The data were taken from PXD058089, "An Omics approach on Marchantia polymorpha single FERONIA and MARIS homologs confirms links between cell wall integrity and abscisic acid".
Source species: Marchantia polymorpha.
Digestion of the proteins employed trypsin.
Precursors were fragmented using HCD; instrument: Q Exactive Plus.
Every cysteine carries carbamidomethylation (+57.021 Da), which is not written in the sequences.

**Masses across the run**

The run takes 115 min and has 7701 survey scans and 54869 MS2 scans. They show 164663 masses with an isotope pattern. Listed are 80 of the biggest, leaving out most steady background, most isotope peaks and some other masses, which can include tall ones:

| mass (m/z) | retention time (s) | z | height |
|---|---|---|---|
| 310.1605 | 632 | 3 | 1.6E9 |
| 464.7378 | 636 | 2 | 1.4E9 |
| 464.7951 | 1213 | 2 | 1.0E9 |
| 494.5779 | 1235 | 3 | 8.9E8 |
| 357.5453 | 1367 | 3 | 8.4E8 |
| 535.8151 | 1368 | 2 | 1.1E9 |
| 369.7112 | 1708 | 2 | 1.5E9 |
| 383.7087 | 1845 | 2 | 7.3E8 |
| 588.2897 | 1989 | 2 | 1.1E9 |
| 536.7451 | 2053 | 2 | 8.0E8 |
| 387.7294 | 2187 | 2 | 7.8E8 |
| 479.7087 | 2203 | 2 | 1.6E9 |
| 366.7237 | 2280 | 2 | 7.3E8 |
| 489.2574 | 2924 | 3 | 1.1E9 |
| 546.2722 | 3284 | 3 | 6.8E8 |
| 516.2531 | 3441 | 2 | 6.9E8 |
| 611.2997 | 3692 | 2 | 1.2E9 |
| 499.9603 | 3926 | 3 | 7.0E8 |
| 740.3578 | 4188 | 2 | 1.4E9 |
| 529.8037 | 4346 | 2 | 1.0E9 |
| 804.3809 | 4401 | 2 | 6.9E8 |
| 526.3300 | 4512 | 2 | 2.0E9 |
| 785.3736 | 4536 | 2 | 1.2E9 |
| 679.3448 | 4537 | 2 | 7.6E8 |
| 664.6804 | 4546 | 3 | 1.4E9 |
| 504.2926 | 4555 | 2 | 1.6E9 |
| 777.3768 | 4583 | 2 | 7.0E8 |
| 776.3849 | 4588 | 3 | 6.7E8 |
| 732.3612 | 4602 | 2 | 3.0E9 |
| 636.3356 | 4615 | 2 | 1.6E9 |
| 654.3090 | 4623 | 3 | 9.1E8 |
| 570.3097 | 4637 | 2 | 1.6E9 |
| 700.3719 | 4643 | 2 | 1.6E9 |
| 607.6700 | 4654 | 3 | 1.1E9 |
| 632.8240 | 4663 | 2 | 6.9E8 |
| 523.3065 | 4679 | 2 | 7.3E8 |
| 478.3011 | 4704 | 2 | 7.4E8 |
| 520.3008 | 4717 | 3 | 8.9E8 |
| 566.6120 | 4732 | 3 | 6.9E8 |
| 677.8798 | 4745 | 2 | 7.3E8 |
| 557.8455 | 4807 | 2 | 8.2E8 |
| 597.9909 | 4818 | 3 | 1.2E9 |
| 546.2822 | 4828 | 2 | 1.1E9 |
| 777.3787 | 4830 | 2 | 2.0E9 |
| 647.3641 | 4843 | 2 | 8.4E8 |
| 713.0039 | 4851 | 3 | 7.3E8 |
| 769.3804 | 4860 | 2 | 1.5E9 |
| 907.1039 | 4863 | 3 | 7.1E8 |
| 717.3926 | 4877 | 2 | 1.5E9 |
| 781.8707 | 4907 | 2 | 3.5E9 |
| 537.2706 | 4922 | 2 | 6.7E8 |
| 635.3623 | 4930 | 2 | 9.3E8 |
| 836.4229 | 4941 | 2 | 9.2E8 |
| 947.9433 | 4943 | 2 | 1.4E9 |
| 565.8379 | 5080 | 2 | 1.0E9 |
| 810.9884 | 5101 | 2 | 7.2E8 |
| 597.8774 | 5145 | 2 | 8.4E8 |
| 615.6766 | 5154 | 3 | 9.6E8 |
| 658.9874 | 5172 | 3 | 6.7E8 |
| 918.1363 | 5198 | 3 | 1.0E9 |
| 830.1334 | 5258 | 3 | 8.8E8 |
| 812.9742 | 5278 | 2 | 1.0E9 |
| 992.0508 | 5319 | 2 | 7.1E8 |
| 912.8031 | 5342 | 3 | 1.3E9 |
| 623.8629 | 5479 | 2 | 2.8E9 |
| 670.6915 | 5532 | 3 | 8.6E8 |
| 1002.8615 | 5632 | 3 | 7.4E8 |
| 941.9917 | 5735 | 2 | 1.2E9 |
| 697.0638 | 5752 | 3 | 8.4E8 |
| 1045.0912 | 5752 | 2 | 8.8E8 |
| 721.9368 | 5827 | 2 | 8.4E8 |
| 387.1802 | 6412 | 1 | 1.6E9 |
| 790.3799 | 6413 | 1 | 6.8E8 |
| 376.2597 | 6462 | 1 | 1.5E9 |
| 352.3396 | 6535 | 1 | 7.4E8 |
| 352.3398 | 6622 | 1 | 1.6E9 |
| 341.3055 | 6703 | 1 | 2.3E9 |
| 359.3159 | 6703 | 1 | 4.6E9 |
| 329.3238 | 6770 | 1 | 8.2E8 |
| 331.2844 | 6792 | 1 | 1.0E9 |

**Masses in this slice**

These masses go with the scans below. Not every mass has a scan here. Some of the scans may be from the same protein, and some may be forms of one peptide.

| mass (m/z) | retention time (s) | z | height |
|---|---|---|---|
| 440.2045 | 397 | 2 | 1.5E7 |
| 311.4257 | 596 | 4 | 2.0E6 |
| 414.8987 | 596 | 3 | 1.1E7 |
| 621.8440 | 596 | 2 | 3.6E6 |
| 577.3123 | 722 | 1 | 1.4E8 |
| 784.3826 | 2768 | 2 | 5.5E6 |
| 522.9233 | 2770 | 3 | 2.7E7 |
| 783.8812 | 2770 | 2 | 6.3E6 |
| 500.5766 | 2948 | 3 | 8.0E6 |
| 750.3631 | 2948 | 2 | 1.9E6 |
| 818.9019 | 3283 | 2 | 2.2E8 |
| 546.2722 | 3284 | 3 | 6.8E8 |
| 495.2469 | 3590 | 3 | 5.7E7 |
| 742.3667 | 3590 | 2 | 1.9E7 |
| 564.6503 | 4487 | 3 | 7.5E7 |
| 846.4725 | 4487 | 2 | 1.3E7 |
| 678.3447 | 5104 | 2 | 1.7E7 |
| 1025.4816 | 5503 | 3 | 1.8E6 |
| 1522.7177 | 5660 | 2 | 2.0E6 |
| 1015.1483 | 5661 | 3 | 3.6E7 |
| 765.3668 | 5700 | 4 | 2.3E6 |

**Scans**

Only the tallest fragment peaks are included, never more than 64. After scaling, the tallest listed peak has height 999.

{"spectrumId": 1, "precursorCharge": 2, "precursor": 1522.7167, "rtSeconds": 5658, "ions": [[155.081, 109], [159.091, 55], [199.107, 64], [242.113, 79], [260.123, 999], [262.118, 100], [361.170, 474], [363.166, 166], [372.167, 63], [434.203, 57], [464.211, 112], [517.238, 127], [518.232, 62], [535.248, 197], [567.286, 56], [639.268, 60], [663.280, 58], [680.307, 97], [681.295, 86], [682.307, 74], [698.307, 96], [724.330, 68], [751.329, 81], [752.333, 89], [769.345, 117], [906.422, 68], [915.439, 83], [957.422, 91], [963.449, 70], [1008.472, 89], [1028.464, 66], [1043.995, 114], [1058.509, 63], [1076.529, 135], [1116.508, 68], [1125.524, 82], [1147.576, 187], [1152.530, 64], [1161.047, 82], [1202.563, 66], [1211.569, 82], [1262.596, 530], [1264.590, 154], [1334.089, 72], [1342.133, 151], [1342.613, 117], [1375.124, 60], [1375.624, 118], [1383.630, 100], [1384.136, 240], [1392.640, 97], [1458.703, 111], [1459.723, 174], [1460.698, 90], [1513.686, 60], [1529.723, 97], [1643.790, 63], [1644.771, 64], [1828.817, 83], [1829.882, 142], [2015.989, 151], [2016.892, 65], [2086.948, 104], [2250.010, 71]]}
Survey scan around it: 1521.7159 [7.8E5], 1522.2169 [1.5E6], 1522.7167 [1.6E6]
Putative peptide: GPIENLSDHLADPVAN[+0.9840]NAWAYATNFTPGS with an M+1 precursor
Confidence: 60%
Close rivals: GPIENLSDHLADPVANN[+0.9840]AWAYATNFTPGS with an M+1 precursor - 30%
Assignments (first sequence): y3 +PGS at 260.123; y4 +T at 361.170; y9 at 957.422; y10 +A at 1028.464; b2 +GP at 155.081; b9 at 963.449; b10 +L at 1076.529; b11 +A at 1147.576; b12 +D at 1262.596; b14 +PV at 1458.703; b16 +AN[+0.9840] at 1644.771; b18 +NA at 1829.882; b18²⁺ at 915.439; b19²⁺ +W at 1008.472; b20 +A at 2086.948; b20²⁺ at 1043.995; b21 +Y at 2250.010; b21²⁺ at 1125.524; b22²⁺ +A at 1161.047; b23²⁺ +T at 1211.569; b25²⁺ +NF at 1342.133; b26²⁺ +T at 1392.640; y3-H2O at 242.113; b10-H2O at 1058.509; b13-NH3 at 1342.613; b18-H2O²⁺ at 906.422; b21-H2O²⁺ at 1116.508; b22-NH3²⁺ at 1152.530; b23-H2O²⁺ at 1202.563; b26-H2O²⁺ at 1383.630; b26-NH3²⁺ at 1384.136; b28-H2O²⁺ at 1460.698; parent-NH3²⁺ at 1513.686; int TP at 199.107; int NF at 262.118; int TNF at 363.166; int NAW at 372.167; int ATNF at 434.203; int TNFT at 464.211; W immonium at 159.091

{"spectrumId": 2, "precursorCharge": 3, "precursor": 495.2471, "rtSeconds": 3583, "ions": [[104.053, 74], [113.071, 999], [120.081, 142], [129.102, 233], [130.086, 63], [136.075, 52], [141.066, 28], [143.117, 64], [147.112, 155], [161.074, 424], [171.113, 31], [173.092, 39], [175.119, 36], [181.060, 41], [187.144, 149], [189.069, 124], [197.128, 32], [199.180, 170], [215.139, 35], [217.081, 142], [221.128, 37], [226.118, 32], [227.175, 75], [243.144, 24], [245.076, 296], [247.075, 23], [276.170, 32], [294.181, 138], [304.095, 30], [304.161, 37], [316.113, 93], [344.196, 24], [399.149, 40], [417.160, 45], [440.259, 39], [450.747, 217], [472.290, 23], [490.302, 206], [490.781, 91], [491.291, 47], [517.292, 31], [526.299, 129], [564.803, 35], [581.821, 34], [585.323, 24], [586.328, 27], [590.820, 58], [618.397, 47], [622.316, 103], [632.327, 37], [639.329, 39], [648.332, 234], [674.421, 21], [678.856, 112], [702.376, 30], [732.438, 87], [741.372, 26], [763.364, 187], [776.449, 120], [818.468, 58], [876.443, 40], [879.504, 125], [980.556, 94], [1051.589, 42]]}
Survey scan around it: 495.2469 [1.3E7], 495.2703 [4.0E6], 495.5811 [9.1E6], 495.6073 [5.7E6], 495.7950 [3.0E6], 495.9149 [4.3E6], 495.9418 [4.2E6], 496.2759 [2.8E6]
Putative peptide: GMDEATFNKPVFK
Confidence: 99%
Assignments: y1 +K at 147.112; y2 +F at 294.181; y3²⁺ +V at 197.128; y4 +P at 490.302; y5 +K at 618.397; y6 +N at 732.438; y7 +F at 879.504; y7²⁺ at 440.259; y8 +T at 980.556; y8²⁺ at 490.781; y9 +A at 1051.589; y9²⁺ at 526.299; y10²⁺ +E at 590.820; y11²⁺ +D at 648.332; b2 +GM at 189.069; b3 +D at 304.095; y1-H2O at 129.102; y1-NH3 at 130.086; y2-H2O at 276.170; y4-H2O at 472.290; y9-H2O²⁺ at 517.292; y10-H2O²⁺ at 581.821; y11-H2O²⁺ at 639.329; a2 at 161.074; int DEA at 316.113; int PVF at 344.196; int DEAT at 417.160; M immonium at 104.053; F immonium at 120.081

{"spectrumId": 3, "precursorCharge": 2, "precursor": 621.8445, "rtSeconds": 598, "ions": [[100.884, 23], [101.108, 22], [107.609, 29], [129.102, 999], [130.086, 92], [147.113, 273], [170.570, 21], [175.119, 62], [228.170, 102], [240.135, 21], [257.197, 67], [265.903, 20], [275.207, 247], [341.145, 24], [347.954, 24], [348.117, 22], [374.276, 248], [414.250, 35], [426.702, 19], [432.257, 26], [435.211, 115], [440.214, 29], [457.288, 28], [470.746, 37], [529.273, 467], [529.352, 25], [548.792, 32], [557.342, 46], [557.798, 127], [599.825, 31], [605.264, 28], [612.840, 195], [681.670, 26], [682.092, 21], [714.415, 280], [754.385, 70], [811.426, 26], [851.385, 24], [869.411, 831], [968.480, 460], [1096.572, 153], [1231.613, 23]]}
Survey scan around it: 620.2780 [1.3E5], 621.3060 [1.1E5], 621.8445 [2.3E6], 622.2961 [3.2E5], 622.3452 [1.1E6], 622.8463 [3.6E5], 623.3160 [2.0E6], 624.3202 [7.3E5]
Putative peptide: GTVRDPQDVKK
Confidence: 99%
Assignments: y1 +K at 147.113; y2 +K at 275.207; y3 +V at 374.276; y6 +PQD at 714.415; b4 at 414.250; b5 +D at 529.273; b7 +PQ at 754.385; b8 +D at 869.411; b8²⁺ at 435.211; b9 +V at 968.480; b10 +K at 1096.572; b10²⁺ at 548.792; y1-H2O at 129.102; y1-NH3 at 130.086; y2-H2O at 257.197; y7-H2O at 811.426; b3-H2O at 240.135; parent-H2O²⁺ at 612.840; int VK at 228.170; int DPQ at 341.145; int PQDV at 440.214; K immonium at 101.108

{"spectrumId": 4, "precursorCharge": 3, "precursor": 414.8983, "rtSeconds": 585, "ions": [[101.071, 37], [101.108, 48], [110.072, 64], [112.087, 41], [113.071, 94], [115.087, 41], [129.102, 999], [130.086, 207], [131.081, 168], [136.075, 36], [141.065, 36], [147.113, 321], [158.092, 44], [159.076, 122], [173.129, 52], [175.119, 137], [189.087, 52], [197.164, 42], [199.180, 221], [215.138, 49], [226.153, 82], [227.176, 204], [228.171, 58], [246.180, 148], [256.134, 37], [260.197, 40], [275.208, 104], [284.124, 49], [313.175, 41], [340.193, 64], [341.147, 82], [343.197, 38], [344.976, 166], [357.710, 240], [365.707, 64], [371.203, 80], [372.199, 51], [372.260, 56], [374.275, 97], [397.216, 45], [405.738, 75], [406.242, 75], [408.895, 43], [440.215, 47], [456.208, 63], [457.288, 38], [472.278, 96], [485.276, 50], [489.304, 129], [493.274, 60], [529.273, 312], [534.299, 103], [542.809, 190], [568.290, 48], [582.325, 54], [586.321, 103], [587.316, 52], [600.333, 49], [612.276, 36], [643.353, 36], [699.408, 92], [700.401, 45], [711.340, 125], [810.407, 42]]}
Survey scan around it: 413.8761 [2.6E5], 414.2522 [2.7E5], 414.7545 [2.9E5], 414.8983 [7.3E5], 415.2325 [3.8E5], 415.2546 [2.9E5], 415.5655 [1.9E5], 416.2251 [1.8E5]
The same neutral mass as scan 3, in a different charge state and at about the same time. The peaks in common include scan 3's b5, y1, y2 and y3.
Putative peptide: GTVRDPQDVKK
Confidence: 99%
Assignments: y1 +K at 147.113; y2 +K at 275.208; y3 +V at 374.275; y4 +D at 489.304; y6²⁺ +PQ at 357.710; y8²⁺ +RD at 493.274; y9²⁺ +V at 542.809; b2 +GT at 159.076; b5 +VRD at 529.273; y1-H2O at 129.102; y1-NH3 at 130.086; y4-NH3 at 472.278; y5-NH3 at 600.333; y9-NH3²⁺ at 534.299; b2-H2O at 141.065; b4-NH3 at 397.216; b5-H2O²⁺ at 256.134; a2 at 131.081; parent-H2O³⁺ at 408.895; int DPQ at 341.147; int DVK at 343.197; int VRD at 371.203; int PQDV at 440.215; Q immonium at 101.071; K immonium at 101.108; R-NH3 immonium at 112.087

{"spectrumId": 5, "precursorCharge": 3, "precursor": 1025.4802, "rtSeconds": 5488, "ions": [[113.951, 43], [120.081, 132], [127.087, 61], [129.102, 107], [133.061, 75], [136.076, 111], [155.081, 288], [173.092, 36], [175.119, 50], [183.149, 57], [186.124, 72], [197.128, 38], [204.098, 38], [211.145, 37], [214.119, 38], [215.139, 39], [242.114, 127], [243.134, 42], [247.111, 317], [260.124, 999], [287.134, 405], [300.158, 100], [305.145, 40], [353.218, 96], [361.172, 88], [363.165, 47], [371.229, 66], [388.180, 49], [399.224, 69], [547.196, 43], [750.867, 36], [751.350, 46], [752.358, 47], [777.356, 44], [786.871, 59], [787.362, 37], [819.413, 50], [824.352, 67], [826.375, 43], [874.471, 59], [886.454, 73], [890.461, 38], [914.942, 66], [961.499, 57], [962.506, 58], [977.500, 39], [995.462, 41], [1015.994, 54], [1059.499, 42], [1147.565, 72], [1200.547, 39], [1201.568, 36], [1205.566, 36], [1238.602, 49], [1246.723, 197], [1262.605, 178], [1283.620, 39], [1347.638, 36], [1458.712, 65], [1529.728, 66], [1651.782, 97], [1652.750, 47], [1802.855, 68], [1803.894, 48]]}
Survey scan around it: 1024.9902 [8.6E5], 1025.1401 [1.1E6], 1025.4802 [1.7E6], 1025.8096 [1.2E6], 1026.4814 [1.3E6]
Putative peptide: GPIENLSDHLADPTVNN[+0.9840]AWAYATNFTPGS with an M+1 precursor
Confidence: 20%
Close rivals: GPIENLSDHLADPTVN[+0.9840]NAWAYATNFTPGS with an M+1 precursor - 20%; GPIENLSDHLADPTVNNAWAYATN[+0.9840]FTPGS with an M+1 precursor - 15%; GPIENLSDHLADPTVNNAWAYATNFTPGS with an M+2 precursor - 5%
Assignments (first sequence): y3 +PGS at 260.124; y4 +T at 361.172; b2 +GP at 155.081; b11 at 1147.565; b12 +D at 1262.605; y3-H2O at 242.114; b10-NH3 at 1059.499; a2 at 127.087; int ATN at 287.134; int TNF at 363.165; F immonium at 120.081; Y immonium at 136.076

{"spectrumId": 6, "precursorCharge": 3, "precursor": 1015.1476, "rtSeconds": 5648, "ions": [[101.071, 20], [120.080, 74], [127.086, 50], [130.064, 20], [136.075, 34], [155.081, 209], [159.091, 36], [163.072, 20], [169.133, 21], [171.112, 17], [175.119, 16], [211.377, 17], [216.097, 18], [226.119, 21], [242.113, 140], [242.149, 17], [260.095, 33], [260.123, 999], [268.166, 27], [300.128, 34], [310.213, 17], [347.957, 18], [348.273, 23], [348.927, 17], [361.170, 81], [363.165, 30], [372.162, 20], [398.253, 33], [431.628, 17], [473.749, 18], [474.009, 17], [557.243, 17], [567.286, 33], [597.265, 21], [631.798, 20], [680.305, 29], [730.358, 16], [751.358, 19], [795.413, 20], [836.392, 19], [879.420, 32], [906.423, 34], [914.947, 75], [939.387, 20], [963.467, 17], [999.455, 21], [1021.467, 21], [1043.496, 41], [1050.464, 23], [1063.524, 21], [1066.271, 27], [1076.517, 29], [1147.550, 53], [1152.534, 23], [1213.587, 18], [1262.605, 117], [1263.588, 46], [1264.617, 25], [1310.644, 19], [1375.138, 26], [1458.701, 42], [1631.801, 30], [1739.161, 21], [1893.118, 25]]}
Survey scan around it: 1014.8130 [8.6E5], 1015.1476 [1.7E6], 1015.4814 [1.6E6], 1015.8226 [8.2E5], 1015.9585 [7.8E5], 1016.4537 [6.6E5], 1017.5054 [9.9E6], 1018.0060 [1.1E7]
Putative peptide: GPIENLSDHLADPVANNAWAYATNFTPGS with an M+1 precursor
Confidence: 90%
Assignments: y2 +GS at 163.072; y3 +P at 260.123; y4 +T at 361.170; b2 +GP at 155.081; b3 +I at 268.166; b9 at 963.467; b10 +L at 1076.517; b12 +AD at 1262.605; b12²⁺ at 631.798; b14 +PV at 1458.701; b17²⁺ +ANN at 879.420; b18²⁺ +A at 914.947; b20²⁺ +WA at 1043.496; y3-H2O at 242.113; b18-NH3²⁺ at 906.423; b19-NH3²⁺ at 999.455; a2 at 127.086; int VA at 171.112; int TN at 216.097; int ANN at 300.128; int TNF at 363.165; int NAW at 372.162; int PVANNA at 567.286; F immonium at 120.080; Y immonium at 136.075; W immonium at 159.091

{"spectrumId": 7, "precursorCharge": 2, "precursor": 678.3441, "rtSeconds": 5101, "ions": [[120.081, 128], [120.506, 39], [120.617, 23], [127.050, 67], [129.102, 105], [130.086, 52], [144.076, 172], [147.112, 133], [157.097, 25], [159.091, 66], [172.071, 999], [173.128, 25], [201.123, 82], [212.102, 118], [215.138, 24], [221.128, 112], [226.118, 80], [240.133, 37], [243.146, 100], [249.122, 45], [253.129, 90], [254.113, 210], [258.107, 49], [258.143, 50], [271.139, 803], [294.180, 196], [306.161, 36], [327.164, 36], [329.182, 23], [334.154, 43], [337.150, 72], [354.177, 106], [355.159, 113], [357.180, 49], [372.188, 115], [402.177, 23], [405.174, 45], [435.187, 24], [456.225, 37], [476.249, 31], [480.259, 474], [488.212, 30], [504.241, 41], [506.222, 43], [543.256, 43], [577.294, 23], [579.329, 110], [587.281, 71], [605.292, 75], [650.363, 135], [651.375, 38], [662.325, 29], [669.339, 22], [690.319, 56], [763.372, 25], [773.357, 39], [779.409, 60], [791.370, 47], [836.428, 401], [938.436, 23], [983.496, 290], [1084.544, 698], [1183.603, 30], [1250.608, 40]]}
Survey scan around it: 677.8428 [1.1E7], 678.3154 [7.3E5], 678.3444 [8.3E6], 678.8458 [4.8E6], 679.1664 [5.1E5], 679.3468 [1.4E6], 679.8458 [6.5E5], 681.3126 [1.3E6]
Putative peptide: NGVTFGEAVWFK with an M+1 precursor
Confidence: 99%
Assignments: y1 +K at 147.112; y2 +F at 294.180; y3 +W at 480.259; y4 +V at 579.329; y5 +A at 650.363; y6 +E at 779.409; y7 +G at 836.428; y8 +F at 983.496; y9 +T at 1084.544; y10 +V at 1183.603; b2 +NG at 172.071; b3 +V at 271.139; b4 +T at 372.188; y1-H2O at 129.102; y1-NH3 at 130.086; b3-H2O at 253.129; b3-NH3 at 254.113; b4-H2O at 354.177; b4-NH3 at 355.159; a2 at 144.076; a3 at 243.146; int GV at 157.097; int VT-CO at 173.128; int VT at 201.123; int TF-CO at 221.128; int GVT-H2O at 240.133; int TF at 249.122; int GEA at 258.107; int GVT at 258.143; int WF-CO at 306.161; int WF at 334.154; int FGEA at 405.174; int TFGE at 435.187; F immonium at 120.081; W immonium at 159.091

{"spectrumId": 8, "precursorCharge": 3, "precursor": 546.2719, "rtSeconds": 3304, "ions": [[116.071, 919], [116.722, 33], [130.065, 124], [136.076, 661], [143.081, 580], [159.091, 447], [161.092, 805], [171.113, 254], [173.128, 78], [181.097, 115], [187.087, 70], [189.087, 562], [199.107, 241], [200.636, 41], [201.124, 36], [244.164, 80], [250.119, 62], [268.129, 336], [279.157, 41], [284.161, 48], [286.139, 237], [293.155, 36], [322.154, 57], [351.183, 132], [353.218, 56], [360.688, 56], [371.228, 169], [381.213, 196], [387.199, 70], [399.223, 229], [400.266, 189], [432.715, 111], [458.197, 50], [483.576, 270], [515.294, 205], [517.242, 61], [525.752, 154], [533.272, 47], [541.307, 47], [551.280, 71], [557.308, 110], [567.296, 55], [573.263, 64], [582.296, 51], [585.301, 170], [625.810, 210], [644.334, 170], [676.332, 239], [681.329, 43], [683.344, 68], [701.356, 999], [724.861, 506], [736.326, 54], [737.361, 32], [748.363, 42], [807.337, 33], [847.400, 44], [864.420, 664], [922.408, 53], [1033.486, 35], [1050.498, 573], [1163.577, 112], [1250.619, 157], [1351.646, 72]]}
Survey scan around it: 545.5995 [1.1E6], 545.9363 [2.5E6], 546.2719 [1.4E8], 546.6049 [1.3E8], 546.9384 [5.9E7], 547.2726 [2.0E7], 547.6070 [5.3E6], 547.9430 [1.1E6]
Putative peptide: STPTSIWYGEDRPK
Confidence: 99%
Assignments: y2 +PK at 244.164; y3 +R at 400.266; y3²⁺ at 200.636; y4 +D at 515.294; y5 +E at 644.334; y6 +G at 701.356; y6²⁺ at 351.183; y7 +Y at 864.420; y7²⁺ at 432.715; y8 +W at 1050.498; y8²⁺ at 525.752; y9 +I at 1163.577; y9²⁺ at 582.296; y10 +S at 1250.619; y10²⁺ at 625.810; y11 +T at 1351.646; y11²⁺ at 676.332; y12²⁺ +P at 724.861; y12³⁺ at 483.576; b2 +ST at 189.087; b3 +P at 286.139; y6-H2O at 683.344; y7-NH3 at 847.400; y8-NH3 at 1033.486; y8-NH3²⁺ at 517.242; b3-H2O at 268.129; a2 at 161.092; int TP-CO at 171.113; int SI-CO at 173.128; int TP-H2O at 181.097; int TP at 199.107; int SI at 201.124; int PTSI at 399.223; int GEDR at 458.197; int PTSIW at 585.301; int PTSIWY at 748.363; Y immonium at 136.076; W immonium at 159.091

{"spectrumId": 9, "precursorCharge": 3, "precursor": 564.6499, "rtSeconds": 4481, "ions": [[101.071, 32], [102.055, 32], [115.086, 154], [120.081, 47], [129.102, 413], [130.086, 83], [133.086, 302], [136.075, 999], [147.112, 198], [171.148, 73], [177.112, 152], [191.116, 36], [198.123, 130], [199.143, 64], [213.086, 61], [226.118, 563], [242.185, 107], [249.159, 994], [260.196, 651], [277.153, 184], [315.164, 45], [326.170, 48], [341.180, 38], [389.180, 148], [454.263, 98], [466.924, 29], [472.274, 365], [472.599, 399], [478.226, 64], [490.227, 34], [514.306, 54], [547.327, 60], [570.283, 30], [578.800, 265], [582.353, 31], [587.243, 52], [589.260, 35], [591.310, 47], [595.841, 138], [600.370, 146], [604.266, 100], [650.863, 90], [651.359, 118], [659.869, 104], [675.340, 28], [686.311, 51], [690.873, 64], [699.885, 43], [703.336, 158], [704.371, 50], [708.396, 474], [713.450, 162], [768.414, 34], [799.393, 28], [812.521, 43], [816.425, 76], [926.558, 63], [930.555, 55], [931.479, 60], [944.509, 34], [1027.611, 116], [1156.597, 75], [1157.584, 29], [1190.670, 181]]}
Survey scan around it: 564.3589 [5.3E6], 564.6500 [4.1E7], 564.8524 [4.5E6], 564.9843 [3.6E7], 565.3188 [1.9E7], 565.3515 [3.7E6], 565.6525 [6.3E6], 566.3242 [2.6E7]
Putative peptide: LYPQYTNVLKPDLK
Confidence: 99%
Assignments: y1 +K at 147.112; y2 +L at 260.196; y4 +PD at 472.274; y5 +K at 600.370; y6 +L at 713.450; y7 +V at 812.521; y8 +N at 926.558; y9 +T at 1027.611; y9²⁺ at 514.306; y10 +Y at 1190.670; y10²⁺ at 595.841; y11²⁺ +Q at 659.869; y12²⁺ +P at 708.396; y12³⁺ at 472.599; b2 +LY at 277.153; y1-H2O at 129.102; y1-NH3 at 130.086; y2-H2O at 242.185; y4-H2O at 454.263; y5-H2O at 582.353; y11-NH3²⁺ at 651.359; y12-NH3²⁺ at 699.885; a2 at 249.159; int PQ-CO at 198.123; int PD at 213.086; int PQ at 226.118; int TNV at 315.164; int PDL at 326.170; int KPD at 341.180; int YPQ at 389.180; int YTNV at 478.226; int PQYT at 490.227; int PQYTN at 604.266; int PQYTNV at 703.336; Q immonium at 101.071; Y immonium at 136.075

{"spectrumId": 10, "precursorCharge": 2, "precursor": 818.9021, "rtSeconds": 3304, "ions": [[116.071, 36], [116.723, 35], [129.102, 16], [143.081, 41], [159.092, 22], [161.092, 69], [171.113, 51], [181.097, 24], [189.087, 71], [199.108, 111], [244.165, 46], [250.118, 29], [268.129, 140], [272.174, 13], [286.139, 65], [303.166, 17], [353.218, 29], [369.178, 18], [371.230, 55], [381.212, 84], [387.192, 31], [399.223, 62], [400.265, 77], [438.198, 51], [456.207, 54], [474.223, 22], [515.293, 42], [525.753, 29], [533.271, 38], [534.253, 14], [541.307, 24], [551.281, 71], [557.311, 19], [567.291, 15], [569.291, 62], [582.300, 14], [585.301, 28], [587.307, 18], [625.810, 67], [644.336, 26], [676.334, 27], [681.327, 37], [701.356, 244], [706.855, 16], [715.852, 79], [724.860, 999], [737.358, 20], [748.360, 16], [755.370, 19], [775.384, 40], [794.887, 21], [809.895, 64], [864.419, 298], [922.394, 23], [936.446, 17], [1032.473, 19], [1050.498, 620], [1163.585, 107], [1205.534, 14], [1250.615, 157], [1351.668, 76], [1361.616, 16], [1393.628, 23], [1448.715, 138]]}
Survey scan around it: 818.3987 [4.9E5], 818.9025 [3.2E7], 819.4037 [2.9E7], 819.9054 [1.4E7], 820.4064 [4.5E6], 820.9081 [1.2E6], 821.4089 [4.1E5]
The same neutral mass as scan 8, at another charge and at about the same time. The peaks in common include that scan's y8²⁺, y9, y9²⁺, y10, y10²⁺, y11, y11²⁺ and y12²⁺.
Putative peptide: STPTSIWYGEDRPK
Confidence: 99%
Assignments: y2 +PK at 244.165; y3 +R at 400.265; y4 +D at 515.293; y5 +E at 644.336; y6 +G at 701.356; y7 +Y at 864.419; y8 +W at 1050.498; y8²⁺ at 525.753; y9 +I at 1163.585; y9²⁺ at 582.300; y10 +S at 1250.615; y10²⁺ at 625.810; y11 +T at 1351.668; y11²⁺ at 676.334; y12 +P at 1448.715; y12²⁺ at 724.860; y13²⁺ +T at 775.384; b2 +ST at 189.087; b3 +P at 286.139; b5 +TS at 474.223; b6 +I at 587.307; b8 +WY at 936.446; b12 at 1393.628; y1-H2O at 129.102; y12-H2O²⁺ at 715.852; b3-H2O at 268.129; b4-H2O at 369.178; b5-H2O at 456.207; b6-H2O at 569.291; b7-H2O at 755.370; a2 at 161.092; parent-H2O²⁺ at 809.895; int TP-CO at 171.113; int TP-H2O at 181.097; int TP at 199.108; int PTSI at 399.223; int PTSIW at 585.301; int PTSIWY at 748.360; W immonium at 159.092

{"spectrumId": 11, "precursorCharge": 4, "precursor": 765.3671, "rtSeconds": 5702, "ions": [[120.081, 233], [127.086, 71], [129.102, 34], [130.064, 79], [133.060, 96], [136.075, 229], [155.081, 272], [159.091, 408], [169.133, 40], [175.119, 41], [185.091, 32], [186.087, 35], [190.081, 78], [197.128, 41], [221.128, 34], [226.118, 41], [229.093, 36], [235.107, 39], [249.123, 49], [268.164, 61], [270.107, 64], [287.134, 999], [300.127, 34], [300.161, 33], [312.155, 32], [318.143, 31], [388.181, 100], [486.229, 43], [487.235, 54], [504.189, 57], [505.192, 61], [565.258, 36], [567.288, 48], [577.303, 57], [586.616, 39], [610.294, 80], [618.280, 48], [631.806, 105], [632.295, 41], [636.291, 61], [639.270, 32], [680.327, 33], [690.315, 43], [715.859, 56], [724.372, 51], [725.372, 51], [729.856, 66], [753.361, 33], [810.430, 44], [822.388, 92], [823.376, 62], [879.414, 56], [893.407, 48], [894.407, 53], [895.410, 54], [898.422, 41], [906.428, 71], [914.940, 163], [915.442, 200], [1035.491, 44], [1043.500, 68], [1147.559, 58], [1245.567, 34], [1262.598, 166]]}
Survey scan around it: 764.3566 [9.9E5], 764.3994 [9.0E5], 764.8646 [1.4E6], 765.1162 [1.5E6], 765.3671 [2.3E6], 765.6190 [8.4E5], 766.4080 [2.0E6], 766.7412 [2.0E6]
Putative peptide: GPIENLSDHLADPVANNAWAYATTFTPGN with an M+2 precursor
Confidence: 99%
Assignments: y1 +N at 133.060; y2 +G at 190.081; y3 +P at 287.134; y4 +T at 388.181; y6 +TF at 636.291; b2 +GP at 155.081; b3 +I at 268.164; b11 at 1147.559; b12 +D at 1262.598; b12²⁺ at 631.806; b13²⁺ +P at 680.327; b14²⁺ +V at 729.856; b18²⁺ at 914.940; b20²⁺ +WA at 1043.500; y3-NH3 at 270.107; y6-H2O at 618.280; b12-NH3 at 1245.567; b18-NH3²⁺ at 906.428; a2 at 127.086; int PV-CO at 169.133; int AN at 186.087; int PV at 197.128; int TF-CO at 221.128; int NN at 229.093; int AY at 235.107; int TF at 249.123; int ANN at 300.127; int DPV at 312.155; int PVANNA at 567.288; F immonium at 120.081; Y immonium at 136.075; W immonium at 159.091; b18²⁺ M+1 at 915.442

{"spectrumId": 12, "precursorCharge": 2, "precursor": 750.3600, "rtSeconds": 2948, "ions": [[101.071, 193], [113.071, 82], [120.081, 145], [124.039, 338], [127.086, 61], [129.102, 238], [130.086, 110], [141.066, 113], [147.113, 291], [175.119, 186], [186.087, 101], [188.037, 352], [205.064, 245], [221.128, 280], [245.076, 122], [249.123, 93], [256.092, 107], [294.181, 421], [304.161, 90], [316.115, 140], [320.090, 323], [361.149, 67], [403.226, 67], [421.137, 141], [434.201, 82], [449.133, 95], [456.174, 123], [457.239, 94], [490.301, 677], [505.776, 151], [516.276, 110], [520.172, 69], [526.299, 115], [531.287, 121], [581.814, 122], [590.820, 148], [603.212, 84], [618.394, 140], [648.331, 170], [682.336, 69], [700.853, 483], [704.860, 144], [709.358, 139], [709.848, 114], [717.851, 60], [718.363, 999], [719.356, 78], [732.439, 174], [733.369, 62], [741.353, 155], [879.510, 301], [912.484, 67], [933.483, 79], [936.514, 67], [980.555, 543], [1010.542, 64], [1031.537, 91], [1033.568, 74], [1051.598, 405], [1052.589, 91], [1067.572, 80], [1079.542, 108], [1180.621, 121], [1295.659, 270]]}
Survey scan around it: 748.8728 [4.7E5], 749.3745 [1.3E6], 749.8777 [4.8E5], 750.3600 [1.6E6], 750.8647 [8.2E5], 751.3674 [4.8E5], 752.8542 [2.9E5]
Compared with scan 2, this peptide measures about 15.99 Da heavier. The peaks in common include scan 2's y5, y6, y7, y8, y9, y9²⁺, y10²⁺ and y11²⁺. Shifted by that mass: that scan's b3 to 320.090.
Putative peptide: GM[+15.9949]DEATFNKPVFK
Confidence: 90%
Assignments: y1 +K at 147.113; y2 +F at 294.181; y4 +PV at 490.301; y5 +K at 618.394; y6 +N at 732.439; y7 +F at 879.510; y8 +T at 980.555; y9 +A at 1051.598; y9²⁺ at 526.299; y10²⁺ +E at 590.820; y11 +D at 1295.659; y11²⁺ at 648.331; b2 +GM[+15.9949] at 205.064; b3 +D at 320.090; b4 +E at 449.133; b5 +A at 520.172; y1-H2O at 129.102; y1-NH3 at 130.086; y10-H2O²⁺ at 581.814; b2-CH4SO at 141.066; b3-CH4SO at 256.092; b5-CH4SO at 456.174; b6-H2O at 603.212; a4 at 421.137; parent-CH4SO²⁺ at 718.363; parent-H2O²⁺ at 741.353; int TF-CO at 221.128; int DE at 245.076; int TF at 249.123; int DEA at 316.115; int ATFN at 434.201; F immonium at 120.081

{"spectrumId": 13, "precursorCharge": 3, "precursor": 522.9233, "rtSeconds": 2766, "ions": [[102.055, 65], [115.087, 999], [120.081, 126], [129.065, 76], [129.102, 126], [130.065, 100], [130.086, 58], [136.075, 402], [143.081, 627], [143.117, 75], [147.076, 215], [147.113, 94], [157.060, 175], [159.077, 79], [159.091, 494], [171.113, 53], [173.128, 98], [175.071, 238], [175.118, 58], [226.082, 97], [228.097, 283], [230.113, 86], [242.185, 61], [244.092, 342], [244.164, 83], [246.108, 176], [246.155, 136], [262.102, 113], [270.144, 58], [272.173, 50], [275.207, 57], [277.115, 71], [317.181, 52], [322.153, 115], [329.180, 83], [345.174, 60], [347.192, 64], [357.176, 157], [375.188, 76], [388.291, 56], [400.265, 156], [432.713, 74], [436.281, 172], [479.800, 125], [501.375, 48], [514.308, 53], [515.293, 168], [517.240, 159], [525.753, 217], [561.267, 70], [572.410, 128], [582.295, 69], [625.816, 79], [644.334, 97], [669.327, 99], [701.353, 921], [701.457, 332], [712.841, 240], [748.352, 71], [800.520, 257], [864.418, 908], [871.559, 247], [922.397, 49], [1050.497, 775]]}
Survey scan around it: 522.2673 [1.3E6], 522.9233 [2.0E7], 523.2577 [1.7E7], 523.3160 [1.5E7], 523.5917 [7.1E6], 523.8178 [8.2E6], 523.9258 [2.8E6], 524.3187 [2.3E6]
Putative peptide: AASSSIWYGEDRPK
Confidence: 99%
Assignments: y1 +K at 147.113; y2 +P at 244.164; y3 +R at 400.265; y4 +D at 515.293; y5 +E at 644.334; y6 +G at 701.353; y7 +Y at 864.418; y7²⁺ at 432.713; y8 +W at 1050.497; y8²⁺ at 525.753; y9²⁺ +I at 582.295; y10²⁺ +S at 625.816; y11²⁺ +S at 669.327; y12²⁺ +S at 712.841; b2 +AA at 143.081; b3 +S at 230.113; y1-H2O at 129.102; y1-NH3 at 130.086; a2 at 115.087; int AS at 159.077; int SSS-H2O at 244.092; int SSS at 262.102; int SSSI at 375.188; E immonium at 102.055; Y immonium at 136.075; W immonium at 159.091
Likely interfering peptide: SSAVEAILKK (2+, m/z 523.32): b2 at 175.071; b3 at 246.108; y2 at 275.207; b4 at 345.174; y3 at 388.291; y4 at 501.375; y5 at 572.410; y6 at 701.457; y7 at 800.520; y8 at 871.559

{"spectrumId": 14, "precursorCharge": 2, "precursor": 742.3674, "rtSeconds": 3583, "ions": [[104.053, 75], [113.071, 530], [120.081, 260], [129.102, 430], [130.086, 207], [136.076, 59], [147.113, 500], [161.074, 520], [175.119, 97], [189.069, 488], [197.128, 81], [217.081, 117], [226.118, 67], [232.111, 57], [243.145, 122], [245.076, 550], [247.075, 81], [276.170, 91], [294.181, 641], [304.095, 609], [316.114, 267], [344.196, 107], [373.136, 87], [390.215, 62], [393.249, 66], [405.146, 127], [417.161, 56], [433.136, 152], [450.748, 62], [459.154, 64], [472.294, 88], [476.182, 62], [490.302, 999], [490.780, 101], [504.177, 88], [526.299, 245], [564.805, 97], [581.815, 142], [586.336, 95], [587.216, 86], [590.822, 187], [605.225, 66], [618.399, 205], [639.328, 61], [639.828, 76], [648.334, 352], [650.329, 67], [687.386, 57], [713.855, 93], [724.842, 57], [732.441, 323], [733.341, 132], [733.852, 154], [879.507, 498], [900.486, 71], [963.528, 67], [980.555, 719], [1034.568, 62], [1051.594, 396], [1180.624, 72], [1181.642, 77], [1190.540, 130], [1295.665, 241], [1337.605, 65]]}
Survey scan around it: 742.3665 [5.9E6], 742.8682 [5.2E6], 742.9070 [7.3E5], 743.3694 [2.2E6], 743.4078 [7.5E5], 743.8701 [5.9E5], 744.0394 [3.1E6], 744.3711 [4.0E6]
Same neutral mass as scan 2, in a different charge state and at about the same time. The peaks in common include scan 2's y6, y7, y8, y8²⁺, y9, y9²⁺, y10²⁺ and y11²⁺.
Putative peptide: GMDEATFNKPVFK
Confidence: 99%
Assignments: y1 +K at 147.113; y2 +F at 294.181; y3 +V at 393.249; y4 +P at 490.302; y5 +K at 618.399; y6 +N at 732.441; y7 +F at 879.507; y8 +T at 980.555; y8²⁺ at 490.780; y9 +A at 1051.594; y9²⁺ at 526.299; y10 +E at 1180.624; y10²⁺ at 590.822; y11 +D at 1295.665; y11²⁺ at 648.334; y12²⁺ +M at 713.855; b2 +GM at 189.069; b3 +D at 304.095; b4 +E at 433.136; b5 +A at 504.177; b6 +T at 605.225; b11 at 1190.540; y1-H2O at 129.102; y1-NH3 at 130.086; y2-H2O at 276.170; y4-H2O at 472.294; y8-NH3 at 963.528; y9-NH3 at 1034.568; y10-H2O²⁺ at 581.815; y11-H2O²⁺ at 639.328; b6-H2O at 587.216; a2 at 161.074; a4 at 405.146; a5 at 476.182; parent-NH3²⁺ at 733.852; int PV at 197.128; int DE-CO at 217.081; int NK at 243.145; int DE at 245.076; int MD at 247.075; int DEA at 316.114; int PVF at 344.196; int FNK at 390.215; int DEAT at 417.161; M immonium at 104.053; F immonium at 120.081; y11-H2O²⁺ M+1 at 639.828

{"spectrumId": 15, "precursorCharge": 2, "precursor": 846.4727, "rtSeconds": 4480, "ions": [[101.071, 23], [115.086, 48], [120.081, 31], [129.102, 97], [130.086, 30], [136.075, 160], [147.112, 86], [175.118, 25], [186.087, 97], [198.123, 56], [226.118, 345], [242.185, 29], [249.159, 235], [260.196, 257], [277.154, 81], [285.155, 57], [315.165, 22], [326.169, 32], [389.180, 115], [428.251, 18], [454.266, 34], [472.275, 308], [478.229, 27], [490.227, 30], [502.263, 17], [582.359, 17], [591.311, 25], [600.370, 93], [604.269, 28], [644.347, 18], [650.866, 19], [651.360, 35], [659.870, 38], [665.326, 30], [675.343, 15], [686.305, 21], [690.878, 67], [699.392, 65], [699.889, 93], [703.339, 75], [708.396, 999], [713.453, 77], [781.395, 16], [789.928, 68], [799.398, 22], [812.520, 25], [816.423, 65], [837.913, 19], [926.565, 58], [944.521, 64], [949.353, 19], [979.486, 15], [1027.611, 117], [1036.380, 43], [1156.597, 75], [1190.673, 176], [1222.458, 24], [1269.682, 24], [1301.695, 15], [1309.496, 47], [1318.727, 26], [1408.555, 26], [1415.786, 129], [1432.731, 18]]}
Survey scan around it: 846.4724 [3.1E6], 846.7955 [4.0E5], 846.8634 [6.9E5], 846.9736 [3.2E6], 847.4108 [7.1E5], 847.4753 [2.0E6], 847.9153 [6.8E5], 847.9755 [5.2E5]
Same neutral mass as scan 9, in a different charge state and at about the same time. Recurring here: that scan's y5, y6, y7, y8, y9, y10, y11²⁺ and y12²⁺.
Putative peptide: LYPQYTNVLKPDLK
Confidence: 99%
Assignments: y1 +K at 147.112; y2 +L at 260.196; y4 +PD at 472.275; y5 +K at 600.370; y6 +L at 713.453; y7 +V at 812.520; y8 +N at 926.565; y9 +T at 1027.611; y10 +Y at 1190.673; y11 +Q at 1318.727; y11²⁺ at 659.870; y12 +P at 1415.786; y12²⁺ at 708.396; y13²⁺ +Y at 789.928; b2 +LY at 277.154; b4 +PQ at 502.263; b5 +Y at 665.326; b8 +TNV at 979.486; b12 at 1432.731; y1-H2O at 129.102; y1-NH3 at 130.086; y2-H2O at 242.185; y4-H2O at 454.266; y5-H2O at 582.359; y11-NH3 at 1301.695; y11-H2O²⁺ at 650.866; y11-NH3²⁺ at 651.360; y12-H2O²⁺ at 699.392; y12-NH3²⁺ at 699.889; a2 at 249.159; int PQ-CO at 198.123; int PQ at 226.118; int TNV at 315.165; int PDL at 326.169; int YPQ at 389.180; int TNVL at 428.251; int YTNV at 478.229; int PQYT at 490.227; int PQYTN at 604.269; int PQYTNV at 703.339; Q immonium at 101.071; Y immonium at 136.075

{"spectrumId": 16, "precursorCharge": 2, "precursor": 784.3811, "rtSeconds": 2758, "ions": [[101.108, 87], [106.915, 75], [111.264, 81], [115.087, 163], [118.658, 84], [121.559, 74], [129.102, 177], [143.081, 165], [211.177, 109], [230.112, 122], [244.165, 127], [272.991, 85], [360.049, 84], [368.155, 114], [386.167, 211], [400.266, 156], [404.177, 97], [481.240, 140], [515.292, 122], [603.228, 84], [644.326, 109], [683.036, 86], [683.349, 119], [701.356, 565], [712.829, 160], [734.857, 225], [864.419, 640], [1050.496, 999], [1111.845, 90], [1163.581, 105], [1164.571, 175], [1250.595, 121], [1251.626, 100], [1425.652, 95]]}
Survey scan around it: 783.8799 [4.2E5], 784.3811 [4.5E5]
Putative peptide: AASSSIWYGEDRPK with an M+1 precursor
Confidence: 99%
Assignments: y2 +PK at 244.165; y3 +R at 400.266; y4 +D at 515.292; y6 +GE at 701.356; y7 +Y at 864.419; y8 +W at 1050.496; y9 +I at 1163.581; b2 +AA at 143.081; b3 +S at 230.112; b5 +SS at 404.177; y1-H2O at 129.102; y6-H2O at 683.349; b5-H2O at 386.167; a2 at 115.087; K immonium at 101.108

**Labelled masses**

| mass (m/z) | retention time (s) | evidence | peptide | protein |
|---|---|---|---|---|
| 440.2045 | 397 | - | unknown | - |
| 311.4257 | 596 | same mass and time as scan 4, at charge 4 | GTVRDPQDVKK | NAD-dependent epimerase/dehydratase domain-containing protein (A0A176VXW8) |
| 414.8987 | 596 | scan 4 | GTVRDPQDVKK | NAD-dependent epimerase/dehydratase domain-containing protein (A0A176VXW8) |
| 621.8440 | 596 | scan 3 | GTVRDPQDVKK | NAD-dependent epimerase/dehydratase domain-containing protein (A0A176VXW8) |
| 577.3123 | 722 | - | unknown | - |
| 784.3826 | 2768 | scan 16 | AASSSIWYGEDRPK with an M+1 precursor | a variant or close relative of Chlorophyll a-b binding protein, chloroplastic (A0A176VFH4) |
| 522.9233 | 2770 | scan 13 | AASSSIWYGEDRPK | a variant or close relative of Chlorophyll a-b binding protein, chloroplastic (A0A176VFH4) |
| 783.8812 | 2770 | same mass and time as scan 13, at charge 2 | AASSSIWYGEDRPK | a variant or close relative of Chlorophyll a-b binding protein, chloroplastic (A0A176VFH4) |
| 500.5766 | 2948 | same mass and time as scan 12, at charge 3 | GM[+15.9949]DEATFNKPVFK | NAD-dependent epimerase/dehydratase domain-containing protein (A0A176VXW8) |
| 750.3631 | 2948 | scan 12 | GM[+15.9949]DEATFNKPVFK | NAD-dependent epimerase/dehydratase domain-containing protein (A0A176VXW8) |
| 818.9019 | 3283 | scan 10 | STPTSIWYGEDRPK | a variant or close relative of Chlorophyll a-b binding protein, chloroplastic (A0A176VFH4) |
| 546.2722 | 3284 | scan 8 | STPTSIWYGEDRPK | a variant or close relative of Chlorophyll a-b binding protein, chloroplastic (A0A176VFH4) |
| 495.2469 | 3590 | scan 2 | GMDEATFNKPVFK | NAD-dependent epimerase/dehydratase domain-containing protein (A0A176VXW8) |
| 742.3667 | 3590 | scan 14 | GMDEATFNKPVFK | NAD-dependent epimerase/dehydratase domain-containing protein (A0A176VXW8) |
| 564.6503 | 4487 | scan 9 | LYPQYTNVLKPDLK | NAD-dependent epimerase/dehydratase domain-containing protein (A0A176VXW8) |
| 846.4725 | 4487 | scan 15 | LYPQYTNVLKPDLK | NAD-dependent epimerase/dehydratase domain-containing protein (A0A176VXW8) |
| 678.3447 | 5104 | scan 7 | NGVTFGEAVWFK with an M+1 precursor | a variant or close relative of Chlorophyll a-b binding protein, chloroplastic (A0A176VFH4) |
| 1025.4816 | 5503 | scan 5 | GPIENLSDHLADPTVNN[+0.9840]AWAYATNFTPGS with an M+1 precursor (only a guess) | a variant or close relative of Chlorophyll a-b binding protein, chloroplastic (A0A176VFH4), if the peptide is right |
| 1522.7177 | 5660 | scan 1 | GPIENLSDHLADPVAN[+0.9840]NAWAYATNFTPGS with an M+1 precursor (uncertain) | a variant or close relative of Chlorophyll a-b binding protein, chloroplastic (A0A176VFH4) |
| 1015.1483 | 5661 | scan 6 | GPIENLSDHLADPVANNAWAYATNFTPGS with an M+1 precursor | a variant or close relative of Chlorophyll a-b binding protein, chloroplastic (A0A176VFH4) |
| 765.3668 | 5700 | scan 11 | GPIENLSDHLADPVANNAWAYATTFTPGN with an M+2 precursor | a variant or close relative of Chlorophyll a-b binding protein, chloroplastic (A0A176VFH4) |

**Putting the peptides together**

- Scans 1, 6, 7, 8, 10, 11, 13 and 16: 5 peptides of Chlorophyll a-b binding protein, chloroplastic (AXG93_2839s1570, A0A176VFH4) or of its close relatives. Scan 5 may belong here too.
- Scans 2, 3, 4, 9, 12, 14 and 15: 3 peptides of NAD-dependent epimerase/dehydratase domain-containing protein (AXG93_3217s1380, A0A176VXW8). These scans cover residues 34-44 and 275-301 of its 334 residues.